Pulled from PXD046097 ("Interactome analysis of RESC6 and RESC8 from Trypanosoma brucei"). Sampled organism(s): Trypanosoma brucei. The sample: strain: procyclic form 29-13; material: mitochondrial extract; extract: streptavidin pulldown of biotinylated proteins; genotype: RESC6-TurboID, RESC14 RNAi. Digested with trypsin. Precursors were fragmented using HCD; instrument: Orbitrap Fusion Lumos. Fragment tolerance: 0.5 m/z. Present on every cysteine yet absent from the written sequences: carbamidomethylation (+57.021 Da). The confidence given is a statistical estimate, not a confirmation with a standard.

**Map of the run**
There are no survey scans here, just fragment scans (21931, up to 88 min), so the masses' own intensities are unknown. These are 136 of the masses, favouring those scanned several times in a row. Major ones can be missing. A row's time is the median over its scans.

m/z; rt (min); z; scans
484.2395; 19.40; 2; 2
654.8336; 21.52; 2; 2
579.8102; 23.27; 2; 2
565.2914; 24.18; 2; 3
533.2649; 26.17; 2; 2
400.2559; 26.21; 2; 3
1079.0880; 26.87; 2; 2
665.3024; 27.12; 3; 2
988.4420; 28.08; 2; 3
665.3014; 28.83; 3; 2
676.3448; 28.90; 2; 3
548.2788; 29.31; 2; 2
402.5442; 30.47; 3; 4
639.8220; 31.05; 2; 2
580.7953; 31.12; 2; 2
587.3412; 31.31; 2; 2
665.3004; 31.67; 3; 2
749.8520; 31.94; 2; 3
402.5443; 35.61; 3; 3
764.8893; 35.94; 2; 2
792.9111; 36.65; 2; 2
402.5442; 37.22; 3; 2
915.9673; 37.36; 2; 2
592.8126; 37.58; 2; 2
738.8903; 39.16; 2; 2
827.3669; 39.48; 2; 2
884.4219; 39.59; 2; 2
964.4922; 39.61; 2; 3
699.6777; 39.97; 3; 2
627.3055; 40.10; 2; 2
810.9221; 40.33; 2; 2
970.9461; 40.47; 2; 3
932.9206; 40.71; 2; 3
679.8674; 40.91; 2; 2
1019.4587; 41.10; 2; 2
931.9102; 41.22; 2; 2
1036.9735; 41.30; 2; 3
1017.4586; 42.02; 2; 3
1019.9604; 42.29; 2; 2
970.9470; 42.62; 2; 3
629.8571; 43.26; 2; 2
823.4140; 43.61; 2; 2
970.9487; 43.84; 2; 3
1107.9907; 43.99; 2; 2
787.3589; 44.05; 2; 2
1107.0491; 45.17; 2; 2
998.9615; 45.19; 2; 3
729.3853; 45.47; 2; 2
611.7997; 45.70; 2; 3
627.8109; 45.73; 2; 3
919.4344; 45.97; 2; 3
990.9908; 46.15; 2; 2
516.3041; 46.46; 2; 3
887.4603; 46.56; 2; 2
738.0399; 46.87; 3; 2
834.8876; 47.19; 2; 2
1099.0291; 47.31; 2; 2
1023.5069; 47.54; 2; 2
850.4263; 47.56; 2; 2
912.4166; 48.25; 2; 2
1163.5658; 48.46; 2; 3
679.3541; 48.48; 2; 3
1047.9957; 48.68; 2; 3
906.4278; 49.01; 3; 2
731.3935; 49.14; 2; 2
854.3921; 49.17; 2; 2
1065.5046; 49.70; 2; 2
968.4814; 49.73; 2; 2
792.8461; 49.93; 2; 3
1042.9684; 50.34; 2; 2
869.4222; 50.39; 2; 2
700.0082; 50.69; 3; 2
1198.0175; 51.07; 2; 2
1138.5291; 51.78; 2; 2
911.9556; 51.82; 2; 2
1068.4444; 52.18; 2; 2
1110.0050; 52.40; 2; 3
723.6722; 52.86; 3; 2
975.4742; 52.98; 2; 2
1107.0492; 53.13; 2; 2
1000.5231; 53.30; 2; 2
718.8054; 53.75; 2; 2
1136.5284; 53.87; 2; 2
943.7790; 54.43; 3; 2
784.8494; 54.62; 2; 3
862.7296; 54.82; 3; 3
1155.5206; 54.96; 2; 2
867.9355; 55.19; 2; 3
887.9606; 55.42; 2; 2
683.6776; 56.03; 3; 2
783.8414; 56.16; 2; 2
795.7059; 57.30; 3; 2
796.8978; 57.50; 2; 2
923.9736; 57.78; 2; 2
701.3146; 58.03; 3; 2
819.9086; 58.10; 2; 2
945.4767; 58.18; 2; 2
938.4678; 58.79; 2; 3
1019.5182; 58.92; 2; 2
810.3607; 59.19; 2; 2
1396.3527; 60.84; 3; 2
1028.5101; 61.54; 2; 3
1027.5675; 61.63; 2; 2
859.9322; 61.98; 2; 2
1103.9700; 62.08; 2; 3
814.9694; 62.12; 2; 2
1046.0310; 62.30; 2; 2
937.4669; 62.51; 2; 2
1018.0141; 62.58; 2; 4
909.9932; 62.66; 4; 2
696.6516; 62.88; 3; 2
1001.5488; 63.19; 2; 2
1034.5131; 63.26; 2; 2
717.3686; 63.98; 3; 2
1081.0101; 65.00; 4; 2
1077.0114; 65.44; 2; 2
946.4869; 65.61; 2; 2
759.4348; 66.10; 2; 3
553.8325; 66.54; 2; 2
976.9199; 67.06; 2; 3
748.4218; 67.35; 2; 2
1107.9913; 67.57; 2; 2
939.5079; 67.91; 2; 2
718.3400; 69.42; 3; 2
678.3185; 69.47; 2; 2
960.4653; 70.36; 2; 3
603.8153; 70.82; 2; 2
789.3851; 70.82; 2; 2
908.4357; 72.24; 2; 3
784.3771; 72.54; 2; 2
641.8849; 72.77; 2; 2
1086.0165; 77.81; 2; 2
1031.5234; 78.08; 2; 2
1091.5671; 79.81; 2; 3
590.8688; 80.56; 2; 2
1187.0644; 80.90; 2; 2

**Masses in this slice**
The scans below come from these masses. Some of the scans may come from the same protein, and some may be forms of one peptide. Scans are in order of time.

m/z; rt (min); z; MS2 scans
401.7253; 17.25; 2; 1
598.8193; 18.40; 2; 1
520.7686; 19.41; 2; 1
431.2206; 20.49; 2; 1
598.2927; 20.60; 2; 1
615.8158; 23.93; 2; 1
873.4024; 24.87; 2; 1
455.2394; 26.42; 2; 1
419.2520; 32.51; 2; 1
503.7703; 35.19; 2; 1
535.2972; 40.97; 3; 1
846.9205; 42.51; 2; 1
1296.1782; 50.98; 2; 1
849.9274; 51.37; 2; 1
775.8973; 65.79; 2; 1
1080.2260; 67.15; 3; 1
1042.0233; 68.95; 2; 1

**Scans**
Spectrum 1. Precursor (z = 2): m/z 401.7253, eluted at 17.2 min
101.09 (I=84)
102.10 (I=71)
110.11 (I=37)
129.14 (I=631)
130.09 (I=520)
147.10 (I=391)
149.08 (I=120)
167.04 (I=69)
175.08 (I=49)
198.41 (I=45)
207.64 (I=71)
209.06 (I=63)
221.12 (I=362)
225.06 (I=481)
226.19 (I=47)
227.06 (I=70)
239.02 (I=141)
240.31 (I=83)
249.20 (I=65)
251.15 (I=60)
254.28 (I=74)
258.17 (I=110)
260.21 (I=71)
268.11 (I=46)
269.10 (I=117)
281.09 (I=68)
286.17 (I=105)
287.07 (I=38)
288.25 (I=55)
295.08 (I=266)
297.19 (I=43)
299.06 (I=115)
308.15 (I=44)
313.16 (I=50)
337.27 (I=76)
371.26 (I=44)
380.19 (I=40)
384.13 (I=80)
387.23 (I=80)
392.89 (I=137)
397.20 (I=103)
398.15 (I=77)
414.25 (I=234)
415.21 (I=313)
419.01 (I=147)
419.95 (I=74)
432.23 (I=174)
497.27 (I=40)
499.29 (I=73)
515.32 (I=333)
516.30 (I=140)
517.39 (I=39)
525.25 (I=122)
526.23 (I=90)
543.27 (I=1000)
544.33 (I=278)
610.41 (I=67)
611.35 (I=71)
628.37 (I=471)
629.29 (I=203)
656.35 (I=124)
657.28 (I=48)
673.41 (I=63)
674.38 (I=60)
Candidate peptides: {"EVGQTLR": "35%", "QPYGPIK": "5%"}
Another sequence also explains some of the peaks.
Labelled peaks (top candidate):
175.08: y1
288.25: y2
673.41: y6
286.17: b3
414.25: b4
515.32: b5
628.37: b6
371.26: y3-H2O
499.29: y4-H2O
656.35: y6-NH3
268.11: b3-H2O
397.20: b4-NH3
497.27: b5-H2O
610.41: b6-H2O
611.35: b6-NH3
258.17: a3
392.89: precursor-H2O^2
516.30: b5 M+1
629.29: b6 M+1
657.28: y6-NH3 M+1

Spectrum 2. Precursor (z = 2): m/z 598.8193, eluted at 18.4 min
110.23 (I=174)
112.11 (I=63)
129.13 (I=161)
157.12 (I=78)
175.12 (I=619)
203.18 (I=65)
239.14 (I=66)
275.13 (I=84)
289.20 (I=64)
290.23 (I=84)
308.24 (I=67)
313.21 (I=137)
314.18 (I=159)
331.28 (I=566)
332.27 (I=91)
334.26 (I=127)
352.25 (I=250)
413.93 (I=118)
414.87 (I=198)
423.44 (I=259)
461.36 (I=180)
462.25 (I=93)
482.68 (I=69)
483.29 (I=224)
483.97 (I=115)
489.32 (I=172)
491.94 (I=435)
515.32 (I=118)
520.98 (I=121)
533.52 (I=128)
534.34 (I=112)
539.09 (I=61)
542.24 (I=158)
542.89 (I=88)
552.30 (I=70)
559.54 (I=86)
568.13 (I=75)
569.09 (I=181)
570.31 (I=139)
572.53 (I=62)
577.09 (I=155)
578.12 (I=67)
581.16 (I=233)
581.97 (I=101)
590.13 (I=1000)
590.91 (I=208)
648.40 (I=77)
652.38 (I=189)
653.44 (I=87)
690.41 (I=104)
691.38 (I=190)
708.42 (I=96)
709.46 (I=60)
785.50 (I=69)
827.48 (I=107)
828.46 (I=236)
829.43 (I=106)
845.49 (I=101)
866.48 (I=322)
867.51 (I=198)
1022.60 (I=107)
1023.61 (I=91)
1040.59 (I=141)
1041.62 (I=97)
Candidate peptides: {"LTHHYVDRR": "99%"}
Labelled peaks:
175.12: y1
331.28: y2
708.42: y5
845.49: y6
423.44: y6^2
491.94: y7^2
352.25: b3
489.32: b4
652.38: b5
866.48: b7
1022.60: b8
157.12: y1-H2O
313.21: y2-H2O
690.41: y5-H2O
691.38: y5-NH3
827.48: y6-H2O
828.46: y6-NH3
334.26: b3-H2O
461.36: a4
590.13: precursor-H2O^2
110.23: imm. H
653.44: b5 M+1
829.43: y6-NH3 M+1
867.51: b7 M+1

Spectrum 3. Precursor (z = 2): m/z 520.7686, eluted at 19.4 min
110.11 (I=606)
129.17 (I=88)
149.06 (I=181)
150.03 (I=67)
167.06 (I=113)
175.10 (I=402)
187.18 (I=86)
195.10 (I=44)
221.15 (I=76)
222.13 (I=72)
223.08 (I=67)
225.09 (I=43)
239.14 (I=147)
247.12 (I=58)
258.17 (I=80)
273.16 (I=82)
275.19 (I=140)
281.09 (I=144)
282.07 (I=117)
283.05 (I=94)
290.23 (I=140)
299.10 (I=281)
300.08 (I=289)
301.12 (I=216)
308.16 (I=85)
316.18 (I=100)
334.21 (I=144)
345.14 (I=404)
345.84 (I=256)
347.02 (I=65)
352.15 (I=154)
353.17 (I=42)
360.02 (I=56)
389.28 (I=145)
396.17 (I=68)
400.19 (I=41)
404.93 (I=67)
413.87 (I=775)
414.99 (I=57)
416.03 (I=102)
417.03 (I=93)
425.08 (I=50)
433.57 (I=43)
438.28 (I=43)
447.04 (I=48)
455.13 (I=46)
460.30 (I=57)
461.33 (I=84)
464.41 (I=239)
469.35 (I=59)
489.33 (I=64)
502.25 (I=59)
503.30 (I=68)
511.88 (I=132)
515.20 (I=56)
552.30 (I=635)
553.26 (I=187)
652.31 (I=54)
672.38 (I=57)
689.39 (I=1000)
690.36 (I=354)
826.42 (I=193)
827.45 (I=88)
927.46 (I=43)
Compared with scan 2, the neutral mass is about 156.10 Da lighter. The peaks in common include that scan's b3, b4, b5 and y1. Moved by the same mass, divided by the ion's charge: scan 2's y5 to 552.30 (y4 here), y6 to 689.39 (y5 here), y6^2 to 345.14 (y5^2 here), y7^2 to 413.87 (y6^2 here).
Candidate peptides: {"LTHHYVDR": "99%"}
Labelled peaks:
175.10: y1
290.23: y2
389.28: y3
552.30: y4
689.39: y5
345.14: y5^2
826.42: y6
413.87: y6^2
927.46: y7
464.41: y7^2
352.15: b3
489.33: b4
652.31: b5
273.16: y2-NH3
672.38: y5-NH3
334.21: b3-H2O
187.18: a2
461.33: a4
511.88: precursor-H2O^2
110.11: imm. H
353.17: b3 M+1
553.26: y4 M+1
690.36: y5 M+1
827.45: y6 M+1

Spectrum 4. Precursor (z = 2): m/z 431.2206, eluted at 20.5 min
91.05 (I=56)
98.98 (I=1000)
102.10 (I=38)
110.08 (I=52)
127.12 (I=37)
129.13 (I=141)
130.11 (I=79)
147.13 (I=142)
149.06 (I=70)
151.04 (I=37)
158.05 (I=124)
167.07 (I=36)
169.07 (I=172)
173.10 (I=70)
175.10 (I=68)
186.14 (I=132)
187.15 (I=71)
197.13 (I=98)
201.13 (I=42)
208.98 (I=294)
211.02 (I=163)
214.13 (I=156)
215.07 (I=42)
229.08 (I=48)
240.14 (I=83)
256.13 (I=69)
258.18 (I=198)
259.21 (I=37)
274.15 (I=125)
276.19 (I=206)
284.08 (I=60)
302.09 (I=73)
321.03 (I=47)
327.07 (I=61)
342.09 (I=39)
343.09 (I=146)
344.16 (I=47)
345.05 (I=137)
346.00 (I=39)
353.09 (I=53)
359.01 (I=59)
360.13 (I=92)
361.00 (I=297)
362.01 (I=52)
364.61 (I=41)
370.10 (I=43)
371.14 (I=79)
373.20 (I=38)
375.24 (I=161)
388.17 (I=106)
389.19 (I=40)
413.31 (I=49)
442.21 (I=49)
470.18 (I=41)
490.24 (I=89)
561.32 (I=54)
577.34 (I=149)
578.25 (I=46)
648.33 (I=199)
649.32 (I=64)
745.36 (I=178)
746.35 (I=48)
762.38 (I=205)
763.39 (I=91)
Candidate peptides: {"VNASDVEK": "99%"}
Labelled peaks:
147.13: y1
276.19: y2
375.24: y3
490.24: y4
577.34: y5
648.33: y6
762.38: y7
214.13: b2
129.13: y1-H2O
258.18: y2-H2O
745.36: y7-NH3
197.13: b2-NH3
470.18: b5-NH3
186.14: a2
578.25: y5 M+1
649.32: y6 M+1
746.35: y7-NH3 M+1
763.39: y7 M+1

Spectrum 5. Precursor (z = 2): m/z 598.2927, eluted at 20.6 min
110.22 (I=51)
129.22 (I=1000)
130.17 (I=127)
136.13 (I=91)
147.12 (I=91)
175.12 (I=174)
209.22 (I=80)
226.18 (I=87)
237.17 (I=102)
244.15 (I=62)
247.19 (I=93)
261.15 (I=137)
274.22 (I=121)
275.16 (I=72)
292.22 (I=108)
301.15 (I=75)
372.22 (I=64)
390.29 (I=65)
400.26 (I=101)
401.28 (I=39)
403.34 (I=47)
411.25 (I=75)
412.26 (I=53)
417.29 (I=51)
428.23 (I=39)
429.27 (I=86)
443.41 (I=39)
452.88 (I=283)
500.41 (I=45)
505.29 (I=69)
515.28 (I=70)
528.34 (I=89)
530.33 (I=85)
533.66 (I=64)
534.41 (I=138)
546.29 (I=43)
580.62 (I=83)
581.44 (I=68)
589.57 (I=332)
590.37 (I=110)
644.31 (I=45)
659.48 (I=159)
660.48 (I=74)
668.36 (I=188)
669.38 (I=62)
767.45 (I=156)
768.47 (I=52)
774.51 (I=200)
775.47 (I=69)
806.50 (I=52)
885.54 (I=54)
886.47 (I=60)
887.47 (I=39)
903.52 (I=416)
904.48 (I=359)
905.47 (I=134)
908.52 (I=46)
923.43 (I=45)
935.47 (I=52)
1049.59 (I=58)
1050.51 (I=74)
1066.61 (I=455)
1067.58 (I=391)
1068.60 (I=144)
Candidate peptides: {"KYHVYDENK": "99%"}
Labelled peaks:
147.12: y1
261.15: y2
390.29: y3
505.29: y4
668.36: y5
767.45: y6
904.48: y7
452.88: y7^2
1067.58: y8
534.41: y8^2
292.22: b2
429.27: b3
528.34: b4
806.50: b6
935.47: b7
129.22: y1-H2O
372.22: y3-H2O
886.47: y7-H2O
1050.51: y8-NH3
274.22: b2-H2O
411.25: b3-H2O
500.41: a4
589.57: precursor-H2O^2
110.22: imm. H
136.13: imm. Y
669.38: y5 M+1
768.47: y6 M+1
905.47: y7 M+1
1068.60: y8 M+1

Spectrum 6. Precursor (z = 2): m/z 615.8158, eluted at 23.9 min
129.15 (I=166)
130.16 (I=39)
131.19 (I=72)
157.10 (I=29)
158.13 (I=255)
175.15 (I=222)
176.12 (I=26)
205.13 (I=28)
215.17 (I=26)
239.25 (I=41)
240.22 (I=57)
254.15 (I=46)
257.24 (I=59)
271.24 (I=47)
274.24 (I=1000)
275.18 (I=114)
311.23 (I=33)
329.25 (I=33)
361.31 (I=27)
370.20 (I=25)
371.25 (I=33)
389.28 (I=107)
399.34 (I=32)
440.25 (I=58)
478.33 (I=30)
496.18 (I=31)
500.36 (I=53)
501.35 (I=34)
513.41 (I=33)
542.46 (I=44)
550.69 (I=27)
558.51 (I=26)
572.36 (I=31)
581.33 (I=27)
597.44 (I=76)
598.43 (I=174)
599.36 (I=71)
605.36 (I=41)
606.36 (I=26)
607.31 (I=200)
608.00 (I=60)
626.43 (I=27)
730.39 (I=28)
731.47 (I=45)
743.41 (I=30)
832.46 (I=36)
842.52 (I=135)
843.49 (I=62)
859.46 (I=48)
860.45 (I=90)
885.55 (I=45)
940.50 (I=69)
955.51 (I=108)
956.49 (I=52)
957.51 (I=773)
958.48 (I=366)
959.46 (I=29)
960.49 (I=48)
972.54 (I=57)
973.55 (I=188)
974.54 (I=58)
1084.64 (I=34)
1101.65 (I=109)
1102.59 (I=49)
Candidate peptides: {"NRQNITDDVR": "99%"}
Labelled peaks:
175.15: y1
274.24: y2
389.28: y3
605.36: y5
832.46: y7
960.49: y8
271.24: b2
399.34: b3
513.41: b4
626.43: b5
842.52: b7
957.51: b8
157.10: y1-H2O
158.13: y1-NH3
257.24: y2-NH3
254.15: b2-NH3
496.18: b4-NH3
940.50: b8-NH3
598.43: a5
843.49: b7 M+1
958.48: b8 M+1

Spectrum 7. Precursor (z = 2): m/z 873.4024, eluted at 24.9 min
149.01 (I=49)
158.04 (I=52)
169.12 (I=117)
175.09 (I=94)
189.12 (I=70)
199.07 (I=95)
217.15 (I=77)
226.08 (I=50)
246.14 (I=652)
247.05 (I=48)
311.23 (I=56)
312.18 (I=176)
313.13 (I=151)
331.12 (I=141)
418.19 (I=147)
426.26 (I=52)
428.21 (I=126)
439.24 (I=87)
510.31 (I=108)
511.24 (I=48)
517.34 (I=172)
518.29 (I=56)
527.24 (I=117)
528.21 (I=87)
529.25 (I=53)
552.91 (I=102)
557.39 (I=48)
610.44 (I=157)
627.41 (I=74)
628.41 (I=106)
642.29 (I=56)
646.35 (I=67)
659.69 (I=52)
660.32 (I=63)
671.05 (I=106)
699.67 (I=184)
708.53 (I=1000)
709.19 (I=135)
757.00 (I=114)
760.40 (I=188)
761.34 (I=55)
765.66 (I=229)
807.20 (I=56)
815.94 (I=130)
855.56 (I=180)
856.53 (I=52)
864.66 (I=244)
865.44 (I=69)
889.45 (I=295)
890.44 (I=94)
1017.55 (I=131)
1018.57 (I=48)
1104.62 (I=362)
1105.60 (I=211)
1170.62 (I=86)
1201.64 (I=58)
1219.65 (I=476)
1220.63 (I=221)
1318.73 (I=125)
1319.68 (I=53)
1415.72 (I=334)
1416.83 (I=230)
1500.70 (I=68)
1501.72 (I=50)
Candidate peptides: {"DTNPVDSKENEVGDAR": "99%"}
Labelled peaks:
175.09: y1
246.14: y2
418.19: y4
517.34: y5
646.35: y6
760.40: y7
889.45: y8
1017.55: y9
1104.62: y10
552.91: y10^2
1219.65: y11
610.44: y11^2
1318.73: y12
1415.72: y13
708.53: y13^2
765.66: y14^2
815.94: y15^2
217.15: b2
331.12: b3
428.21: b4
527.24: b5
642.29: b6
1500.70: b14
158.04: y1-NH3
628.41: y6-H2O
199.07: b2-H2O
510.31: b5-NH3
189.12: a2
864.66: precursor-H2O^2
511.24: b5-NH3 M+1
518.29: y5 M+1
761.34: y7 M+1
890.44: y8 M+1
1018.57: y9 M+1
1105.60: y10 M+1
1220.63: y11 M+1
1319.68: y12 M+1
1416.83: y13 M+1
1501.72: b14 M+1

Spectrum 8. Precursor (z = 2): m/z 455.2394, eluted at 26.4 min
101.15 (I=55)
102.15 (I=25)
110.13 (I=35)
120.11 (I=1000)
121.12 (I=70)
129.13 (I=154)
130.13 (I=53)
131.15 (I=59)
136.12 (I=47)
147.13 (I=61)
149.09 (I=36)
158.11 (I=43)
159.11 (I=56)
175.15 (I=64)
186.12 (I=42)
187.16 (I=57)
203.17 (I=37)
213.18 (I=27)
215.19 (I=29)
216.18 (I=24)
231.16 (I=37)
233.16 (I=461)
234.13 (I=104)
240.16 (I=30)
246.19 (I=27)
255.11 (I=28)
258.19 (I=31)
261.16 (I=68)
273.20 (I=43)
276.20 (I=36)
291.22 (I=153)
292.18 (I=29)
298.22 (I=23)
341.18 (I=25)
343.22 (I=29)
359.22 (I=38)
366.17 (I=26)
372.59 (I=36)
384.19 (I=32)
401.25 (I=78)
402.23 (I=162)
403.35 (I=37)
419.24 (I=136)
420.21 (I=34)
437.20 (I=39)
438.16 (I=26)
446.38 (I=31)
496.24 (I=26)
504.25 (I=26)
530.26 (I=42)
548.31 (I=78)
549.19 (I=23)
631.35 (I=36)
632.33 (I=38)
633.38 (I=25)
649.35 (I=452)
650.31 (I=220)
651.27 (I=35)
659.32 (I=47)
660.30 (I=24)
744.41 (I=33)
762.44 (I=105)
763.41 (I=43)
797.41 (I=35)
Candidate peptides: {"FLTEQGSK": "99%"}
Labelled peaks:
147.13: y1
234.13: y2
291.22: y3
419.24: y4
548.31: y5
649.35: y6
762.44: y7
261.16: b2
763.41: b7
129.13: y1-H2O
273.20: y3-H2O
401.25: y4-H2O
402.23: y4-NH3
530.26: y5-H2O
631.35: y6-H2O
632.33: y6-NH3
744.41: y7-H2O
659.32: b6-NH3
233.16: a2
403.35: y4-NH3 M+1
420.21: y4 M+1
549.19: y5 M+1
650.31: y6 M+1
660.30: b6-NH3 M+1

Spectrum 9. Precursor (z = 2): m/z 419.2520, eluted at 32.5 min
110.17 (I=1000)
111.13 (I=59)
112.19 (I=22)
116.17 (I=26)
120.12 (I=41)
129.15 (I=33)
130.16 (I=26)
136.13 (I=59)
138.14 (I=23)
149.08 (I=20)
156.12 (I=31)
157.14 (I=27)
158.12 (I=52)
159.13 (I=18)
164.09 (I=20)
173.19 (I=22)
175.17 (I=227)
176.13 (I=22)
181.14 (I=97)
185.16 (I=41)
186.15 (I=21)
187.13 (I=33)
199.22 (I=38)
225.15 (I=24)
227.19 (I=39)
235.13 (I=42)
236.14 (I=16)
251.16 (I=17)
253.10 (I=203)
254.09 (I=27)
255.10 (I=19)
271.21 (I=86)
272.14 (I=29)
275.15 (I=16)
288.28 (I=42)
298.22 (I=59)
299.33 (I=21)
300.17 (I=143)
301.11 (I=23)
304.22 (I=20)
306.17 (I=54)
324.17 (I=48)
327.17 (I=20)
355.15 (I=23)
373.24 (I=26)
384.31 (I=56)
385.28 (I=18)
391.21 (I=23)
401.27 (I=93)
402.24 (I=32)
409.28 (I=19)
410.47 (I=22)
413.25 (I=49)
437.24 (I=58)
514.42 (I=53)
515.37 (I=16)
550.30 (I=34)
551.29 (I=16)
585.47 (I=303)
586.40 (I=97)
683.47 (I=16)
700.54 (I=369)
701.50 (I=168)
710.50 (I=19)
Candidate peptides: {"HDALLIR": "99%"}
Labelled peaks:
175.17: y1
288.28: y2
401.27: y3
514.42: y4
585.47: y5
700.54: y6
253.10: b2
324.17: b3
437.24: b4
550.30: b5
158.12: y1-NH3
271.21: y2-NH3
384.31: y3-NH3
235.13: b2-H2O
306.17: b3-H2O
225.15: a2
385.28: y3-NH3 M+1
402.24: y3 M+1
515.37: y4 M+1
551.29: b5 M+1
586.40: y5 M+1
701.50: y6 M+1

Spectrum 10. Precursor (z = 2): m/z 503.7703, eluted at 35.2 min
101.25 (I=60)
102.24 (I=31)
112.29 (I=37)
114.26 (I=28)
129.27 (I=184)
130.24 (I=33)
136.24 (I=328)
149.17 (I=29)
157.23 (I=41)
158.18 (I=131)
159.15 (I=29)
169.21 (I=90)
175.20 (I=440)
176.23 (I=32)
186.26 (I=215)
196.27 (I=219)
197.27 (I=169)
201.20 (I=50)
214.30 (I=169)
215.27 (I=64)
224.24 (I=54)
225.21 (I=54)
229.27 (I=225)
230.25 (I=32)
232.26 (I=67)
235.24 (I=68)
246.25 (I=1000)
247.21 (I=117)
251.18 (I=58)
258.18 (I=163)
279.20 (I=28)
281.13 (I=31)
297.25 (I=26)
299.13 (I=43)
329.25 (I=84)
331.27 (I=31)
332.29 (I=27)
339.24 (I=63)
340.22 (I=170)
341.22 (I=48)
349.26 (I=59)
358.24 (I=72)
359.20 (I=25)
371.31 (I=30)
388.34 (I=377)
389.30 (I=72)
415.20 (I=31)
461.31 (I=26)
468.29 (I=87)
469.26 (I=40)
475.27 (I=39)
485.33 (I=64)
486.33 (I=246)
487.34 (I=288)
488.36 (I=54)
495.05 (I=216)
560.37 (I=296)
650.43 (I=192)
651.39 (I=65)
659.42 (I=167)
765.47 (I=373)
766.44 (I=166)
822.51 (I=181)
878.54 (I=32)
Candidate peptides: {"QIDYVGVGR": "99%"}
Labelled peaks:
175.20: y1
232.26: y2
331.27: y3
388.34: y4
487.34: y5
650.43: y6
765.47: y7
878.54: y8
157.23: y1-H2O
158.18: y1-NH3
371.31: y4-NH3
224.24: b2-H2O
225.21: b2-NH3
339.24: b3-H2O
340.22: b3-NH3
659.42: b6-NH3
101.25: a1
214.30: a2
329.25: a3
495.05: precursor-H2O^2
136.24: imm. Y
389.30: y4 M+1
488.36: y5 M+1
651.39: y6 M+1
766.44: y7 M+1

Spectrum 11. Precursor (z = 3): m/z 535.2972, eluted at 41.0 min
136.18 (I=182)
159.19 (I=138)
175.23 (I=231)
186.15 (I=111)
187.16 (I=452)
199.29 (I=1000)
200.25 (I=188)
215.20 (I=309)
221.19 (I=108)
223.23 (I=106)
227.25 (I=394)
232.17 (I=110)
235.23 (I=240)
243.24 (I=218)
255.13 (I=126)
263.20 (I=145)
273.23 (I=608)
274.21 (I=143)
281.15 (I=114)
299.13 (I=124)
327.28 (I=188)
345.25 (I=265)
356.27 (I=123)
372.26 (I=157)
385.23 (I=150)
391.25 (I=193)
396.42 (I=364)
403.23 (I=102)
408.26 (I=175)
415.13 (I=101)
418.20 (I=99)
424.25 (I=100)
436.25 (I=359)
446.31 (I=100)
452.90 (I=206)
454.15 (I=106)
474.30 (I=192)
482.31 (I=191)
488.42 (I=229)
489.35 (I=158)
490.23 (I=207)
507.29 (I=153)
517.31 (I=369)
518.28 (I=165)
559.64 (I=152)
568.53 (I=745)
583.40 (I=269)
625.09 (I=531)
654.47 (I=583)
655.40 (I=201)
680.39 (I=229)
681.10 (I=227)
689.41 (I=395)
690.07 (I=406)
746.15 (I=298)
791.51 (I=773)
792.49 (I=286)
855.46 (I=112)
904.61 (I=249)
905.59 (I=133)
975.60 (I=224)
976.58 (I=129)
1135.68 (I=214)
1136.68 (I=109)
Candidate peptides: {"LLEICALHATHAVR": "99%"}
Labelled peaks:
175.23: y1
274.21: y2
345.25: y3
482.31: y4
583.40: y5
654.47: y6
791.51: y7
396.42: y7^2
904.61: y8
452.90: y8^2
975.60: y9
488.42: y9^2
1135.68: y10
568.53: y10^2
625.09: y11^2
689.41: y12^2
746.15: y13^2
227.25: b2
356.27: b3
327.28: y3-H2O
199.29: a2
655.40: y6 M+1
792.49: y7 M+1
905.59: y8 M+1
976.58: y9 M+1
1136.68: y10 M+1

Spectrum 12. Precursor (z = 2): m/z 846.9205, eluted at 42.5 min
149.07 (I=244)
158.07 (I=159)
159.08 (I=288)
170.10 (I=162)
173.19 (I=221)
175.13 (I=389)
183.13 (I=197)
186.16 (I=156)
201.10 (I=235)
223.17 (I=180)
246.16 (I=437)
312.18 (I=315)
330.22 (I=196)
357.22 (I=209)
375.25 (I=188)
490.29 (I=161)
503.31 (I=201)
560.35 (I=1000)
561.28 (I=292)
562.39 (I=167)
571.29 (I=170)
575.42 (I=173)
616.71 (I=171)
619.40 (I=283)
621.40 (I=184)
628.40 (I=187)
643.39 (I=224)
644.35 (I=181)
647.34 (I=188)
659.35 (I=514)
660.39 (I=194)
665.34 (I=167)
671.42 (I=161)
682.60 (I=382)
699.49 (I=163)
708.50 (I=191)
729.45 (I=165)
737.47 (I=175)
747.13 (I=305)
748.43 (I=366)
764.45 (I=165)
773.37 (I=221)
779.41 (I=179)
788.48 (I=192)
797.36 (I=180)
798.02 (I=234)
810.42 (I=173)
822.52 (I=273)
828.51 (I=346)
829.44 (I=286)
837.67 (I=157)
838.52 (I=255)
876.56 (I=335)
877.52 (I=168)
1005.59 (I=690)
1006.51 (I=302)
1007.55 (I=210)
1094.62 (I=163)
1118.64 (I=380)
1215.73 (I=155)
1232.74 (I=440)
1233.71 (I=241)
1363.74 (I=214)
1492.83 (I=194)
Candidate peptides: {"VTEMNIEKEELAMR": "99%"}
Labelled peaks:
175.13: y1
490.29: y4
619.40: y5
748.43: y6
876.56: y7
1005.59: y8
503.31: y8^2
1118.64: y9
1232.74: y10
1363.74: y11
682.60: y11^2
1492.83: y12
747.13: y12^2
797.36: y13^2
201.10: b2
330.22: b3
575.42: b5
158.07: y1-NH3
183.13: b2-H2O
312.18: b3-H2O
671.42: b6-NH3
173.19: a2
877.52: y7 M+1
1006.51: y8 M+1
1233.71: y10 M+1

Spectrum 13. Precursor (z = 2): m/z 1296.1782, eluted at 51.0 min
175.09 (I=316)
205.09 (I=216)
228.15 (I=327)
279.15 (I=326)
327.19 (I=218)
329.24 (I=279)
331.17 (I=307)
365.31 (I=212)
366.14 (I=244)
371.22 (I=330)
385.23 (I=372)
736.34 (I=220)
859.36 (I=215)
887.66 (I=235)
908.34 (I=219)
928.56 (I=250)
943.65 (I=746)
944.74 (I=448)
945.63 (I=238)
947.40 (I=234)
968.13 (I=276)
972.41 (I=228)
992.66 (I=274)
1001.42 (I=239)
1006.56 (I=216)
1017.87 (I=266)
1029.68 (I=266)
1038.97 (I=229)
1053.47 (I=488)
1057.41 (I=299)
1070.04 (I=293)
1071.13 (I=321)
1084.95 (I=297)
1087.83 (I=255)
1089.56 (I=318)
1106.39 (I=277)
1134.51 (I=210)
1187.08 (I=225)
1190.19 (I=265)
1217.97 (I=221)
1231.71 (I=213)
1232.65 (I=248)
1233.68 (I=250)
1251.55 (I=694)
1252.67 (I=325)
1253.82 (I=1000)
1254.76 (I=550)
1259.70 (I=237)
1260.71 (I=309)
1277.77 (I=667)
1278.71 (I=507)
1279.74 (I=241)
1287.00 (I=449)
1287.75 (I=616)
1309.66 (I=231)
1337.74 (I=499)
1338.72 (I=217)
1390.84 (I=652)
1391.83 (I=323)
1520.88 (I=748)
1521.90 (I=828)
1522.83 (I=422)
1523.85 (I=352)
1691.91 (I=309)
Candidate peptides: {"TALLSAGNNSGTIHPVELMNAQPVR isolated at M+1": "80%"}
Labelled peaks:
175.09: y1
371.22: y3
928.56: y8
1057.41: y9
1253.82: y11
1390.84: y12
1017.87: y19^2
1053.47: y20^2
1337.74: b14
1309.66: a14
1087.83: b12 or y21-H2O^2
1287.00: precursor-H2O^2
1254.76: y11 M+1
1338.72: b14 M+1
1391.83: y12 M+1

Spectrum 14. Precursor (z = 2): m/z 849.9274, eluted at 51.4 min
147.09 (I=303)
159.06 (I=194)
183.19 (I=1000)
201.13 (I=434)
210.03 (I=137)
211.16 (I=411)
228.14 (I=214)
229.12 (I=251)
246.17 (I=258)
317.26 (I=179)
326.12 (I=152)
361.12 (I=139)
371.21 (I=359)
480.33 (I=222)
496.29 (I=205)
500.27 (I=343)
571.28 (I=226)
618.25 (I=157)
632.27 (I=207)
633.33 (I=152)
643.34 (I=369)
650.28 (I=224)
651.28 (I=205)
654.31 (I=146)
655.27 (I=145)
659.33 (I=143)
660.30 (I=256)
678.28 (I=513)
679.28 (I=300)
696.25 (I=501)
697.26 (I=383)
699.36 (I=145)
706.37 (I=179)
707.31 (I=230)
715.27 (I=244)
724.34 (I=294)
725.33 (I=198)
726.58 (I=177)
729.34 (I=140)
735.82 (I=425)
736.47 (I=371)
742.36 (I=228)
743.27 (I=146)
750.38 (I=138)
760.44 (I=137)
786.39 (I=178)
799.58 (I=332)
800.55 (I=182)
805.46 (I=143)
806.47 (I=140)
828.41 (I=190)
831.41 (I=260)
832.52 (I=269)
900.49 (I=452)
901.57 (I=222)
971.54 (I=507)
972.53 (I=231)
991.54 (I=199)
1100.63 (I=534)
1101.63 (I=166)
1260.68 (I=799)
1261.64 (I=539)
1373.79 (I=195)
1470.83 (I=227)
Candidate peptides: {"EVPLCEATGVYYAVK": "99%"}
Labelled peaks:
147.09: y1
246.17: y2
317.26: y3
480.33: y4
643.34: y5
742.36: y6
799.58: y7
900.49: y8
971.54: y9
1100.63: y10
1260.68: y11
1373.79: y12
1470.83: y13
735.82: y13^2
229.12: b2
326.12: b3
228.14: y2-H2O
724.34: y6-H2O
211.16: b2-H2O
201.13: a2
571.28: a5
800.55: y7 M+1
901.57: y8 M+1
972.53: y9 M+1
1101.63: y10 M+1
1261.64: y11 M+1

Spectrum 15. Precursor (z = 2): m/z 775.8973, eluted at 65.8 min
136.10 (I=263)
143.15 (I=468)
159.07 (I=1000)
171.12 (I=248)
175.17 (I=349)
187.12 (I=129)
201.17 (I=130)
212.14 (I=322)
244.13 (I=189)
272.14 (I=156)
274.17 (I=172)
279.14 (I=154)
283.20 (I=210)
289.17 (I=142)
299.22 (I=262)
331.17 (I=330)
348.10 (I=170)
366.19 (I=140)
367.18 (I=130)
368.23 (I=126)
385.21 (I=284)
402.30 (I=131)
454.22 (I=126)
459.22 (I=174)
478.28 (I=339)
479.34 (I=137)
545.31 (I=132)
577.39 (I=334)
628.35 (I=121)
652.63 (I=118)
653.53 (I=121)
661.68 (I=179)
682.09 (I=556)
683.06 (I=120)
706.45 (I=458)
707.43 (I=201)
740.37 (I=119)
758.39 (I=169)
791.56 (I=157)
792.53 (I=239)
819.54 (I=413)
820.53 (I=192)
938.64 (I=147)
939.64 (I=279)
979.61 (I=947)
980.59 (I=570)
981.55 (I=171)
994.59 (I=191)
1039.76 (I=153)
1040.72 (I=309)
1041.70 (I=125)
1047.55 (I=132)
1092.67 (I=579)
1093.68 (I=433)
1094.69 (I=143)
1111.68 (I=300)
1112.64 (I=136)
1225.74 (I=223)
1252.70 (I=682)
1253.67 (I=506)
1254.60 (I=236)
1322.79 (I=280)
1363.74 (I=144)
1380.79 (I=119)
Candidate peptides: {"GIQCLCLEVFGVR": "99%"}
Labelled peaks:
175.17: y1
274.17: y2
331.17: y3
478.28: y4
577.39: y5
706.45: y6
819.54: y7
979.61: y8
1092.67: y9
1252.70: y10
1380.79: y11
171.12: b2
299.22: b3
459.22: b4
1363.74: y11-NH3
143.15: a2
479.34: y4 M+1
707.43: y6 M+1
820.53: y7 M+1
980.59: y8 M+1
1093.68: y9 M+1
1253.67: y10 M+1

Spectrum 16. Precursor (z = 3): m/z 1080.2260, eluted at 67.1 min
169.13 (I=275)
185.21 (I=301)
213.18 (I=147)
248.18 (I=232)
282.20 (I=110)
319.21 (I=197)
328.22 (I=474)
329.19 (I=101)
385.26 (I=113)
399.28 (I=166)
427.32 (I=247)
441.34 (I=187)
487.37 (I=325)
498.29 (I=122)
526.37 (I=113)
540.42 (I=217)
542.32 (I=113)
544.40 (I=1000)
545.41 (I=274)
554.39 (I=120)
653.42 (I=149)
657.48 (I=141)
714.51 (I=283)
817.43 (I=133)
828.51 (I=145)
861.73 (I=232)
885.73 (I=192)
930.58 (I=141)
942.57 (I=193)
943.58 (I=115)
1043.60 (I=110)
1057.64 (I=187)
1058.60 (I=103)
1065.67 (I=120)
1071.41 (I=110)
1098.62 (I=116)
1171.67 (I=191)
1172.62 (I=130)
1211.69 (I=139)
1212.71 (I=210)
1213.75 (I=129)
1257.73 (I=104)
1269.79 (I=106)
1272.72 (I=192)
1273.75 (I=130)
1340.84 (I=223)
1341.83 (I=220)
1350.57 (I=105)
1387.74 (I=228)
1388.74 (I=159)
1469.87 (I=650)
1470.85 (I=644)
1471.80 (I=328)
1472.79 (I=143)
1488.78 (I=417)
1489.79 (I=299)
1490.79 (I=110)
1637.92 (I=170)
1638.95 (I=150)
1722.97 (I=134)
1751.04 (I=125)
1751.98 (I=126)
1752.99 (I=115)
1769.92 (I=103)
Candidate peptides: {"LVDVLLFQHFGAEPAITDTNDNNGIGPAATK": "99%"}
Labelled peaks:
248.18: y2
319.21: y3
487.37: y5
544.40: y6
657.48: y7
714.51: y8
828.51: y9
942.57: y10
1057.64: y11
1171.67: y12
1272.72: y13
1387.74: y14
1488.78: y15
1769.92: y18
885.73: y18^2
1350.57: y26^2
213.18: b2
328.22: b3
427.32: b4
540.42: b5
653.42: b6
1065.67: b9
1212.71: b10
1269.79: b11
1340.84: b12
1469.87: b13
1637.92: b15
1751.04: b16
526.37: y6-H2O
185.21: a2
545.41: y6 M+1
943.58: y10 M+1
1058.60: y11 M+1
1172.62: y12 M+1
1213.75: b10 M+1
1273.75: y13 M+1
1341.83: b12 M+1
1388.74: y14 M+1
1470.85: b13 M+1
1489.79: y15 M+1
1638.95: b15 M+1
1751.98: b16 M+1

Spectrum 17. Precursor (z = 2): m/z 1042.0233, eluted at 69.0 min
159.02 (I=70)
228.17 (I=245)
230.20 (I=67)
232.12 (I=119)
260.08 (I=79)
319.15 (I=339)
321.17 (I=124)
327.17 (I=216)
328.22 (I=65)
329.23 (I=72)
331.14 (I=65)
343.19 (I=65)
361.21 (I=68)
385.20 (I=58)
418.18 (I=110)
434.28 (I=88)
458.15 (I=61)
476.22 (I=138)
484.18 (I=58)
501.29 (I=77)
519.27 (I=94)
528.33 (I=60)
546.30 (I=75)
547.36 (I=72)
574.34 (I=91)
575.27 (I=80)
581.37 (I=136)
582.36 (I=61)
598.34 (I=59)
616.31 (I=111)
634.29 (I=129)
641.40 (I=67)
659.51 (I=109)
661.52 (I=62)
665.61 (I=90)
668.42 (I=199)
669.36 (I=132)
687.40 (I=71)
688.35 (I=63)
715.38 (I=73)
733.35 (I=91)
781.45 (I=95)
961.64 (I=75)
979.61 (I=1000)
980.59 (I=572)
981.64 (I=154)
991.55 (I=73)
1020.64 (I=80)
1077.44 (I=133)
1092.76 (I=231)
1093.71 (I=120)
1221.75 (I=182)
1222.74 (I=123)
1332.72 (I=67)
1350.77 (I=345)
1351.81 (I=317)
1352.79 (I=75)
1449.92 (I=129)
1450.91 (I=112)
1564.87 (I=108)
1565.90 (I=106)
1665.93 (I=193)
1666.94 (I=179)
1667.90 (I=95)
Candidate peptides: {"SACVTDVEEIPTLSFLSSK": "99%"}
Labelled peaks:
321.17: y3
434.28: y4
581.37: y5
668.42: y6
781.45: y7
979.61: y9
1092.76: y10
1221.75: y11
1350.77: y12
1449.92: y13
1564.87: y14
1665.93: y15
159.02: b2
319.15: b3
418.18: b4
519.27: b5
634.29: b6
733.35: b7
991.55: b9
961.64: y9-H2O
1332.72: y12-H2O
501.29: b5-H2O
616.31: b6-H2O
715.38: b7-H2O
582.36: y5 M+1
980.59: y9 M+1
1093.71: y10 M+1
1222.74: y11 M+1
1351.81: y12 M+1
1450.91: y13 M+1
1565.90: y14 M+1
1666.94: y15 M+1

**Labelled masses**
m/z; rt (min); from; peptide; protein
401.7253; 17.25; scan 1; EVGQTLR (only a guess); -
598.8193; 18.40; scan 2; LTHHYVDRR; Uncharacterized protein (Q38FL2)
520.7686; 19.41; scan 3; LTHHYVDR; Uncharacterized protein (Q38FL2)
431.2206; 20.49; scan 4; VNASDVEK; Tb08.26N11.110
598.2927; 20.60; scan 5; KYHVYDENK; Mitochondrial intermediate peptidase, putative (Q389Z4)
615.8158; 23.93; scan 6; NRQNITDDVR; Mitochondrial intermediate peptidase, putative (Q389Z4)
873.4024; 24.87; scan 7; DTNPVDSKENEVGDAR; Tb08.26N11.110
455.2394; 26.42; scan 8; FLTEQGSK; Mitochondrial intermediate peptidase, putative (Q389Z4)
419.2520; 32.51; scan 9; HDALLIR; Tb08.26N11.110
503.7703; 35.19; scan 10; QIDYVGVGR; Uncharacterized protein (Q38FL2)
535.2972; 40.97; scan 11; LLEICALHATHAVR; Tb08.26N11.110
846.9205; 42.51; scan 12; VTEMNIEKEELAMR; Mitochondrial intermediate peptidase, putative (Q389Z4)
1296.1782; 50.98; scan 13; TALLSAGNNSGTIHPVELMNAQPVR isolated at M+1 (uncertain); Tb08.26N11.110, if the peptide is right
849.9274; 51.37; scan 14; EVPLCEATGVYYAVK; Uncharacterized protein (Q38FL2)
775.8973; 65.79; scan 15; GIQCLCLEVFGVR; Mitochondrial intermediate peptidase, putative (Q389Z4)
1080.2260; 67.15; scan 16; LVDVLLFQHFGAEPAITDTNDNNGIGPAATK; Tb08.26N11.110
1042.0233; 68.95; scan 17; SACVTDVEEIPTLSFLSSK; Mitochondrial intermediate peptidase, putative (Q389Z4)

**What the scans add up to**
- Scans 2, 3, 10 and 14: 4 peptides of Uncharacterized protein (Tb09.160.1790, Q38FL2). These scans cover residues 160-168, 234-248 and 440-448 of its 566 residues.
- Scans 4, 7, 9, 11 and 16: 5 peptides of Uncharacterized protein (Tb08.26N11.110, Q582A8). These scans cover residues 23-53, 63-70, 258-278 and 317-332 of its 587 residues. Scan 13 may belong here too.
- Scans 5, 6, 8, 12, 15 and 17: 6 peptides of Mitochondrial intermediate peptidase, putative (Tb10.6k15.0490, Q389Z4). These scans cover residues 44-62, 192-213, 285-294, 322-334 and 352-360 of its 675 residues.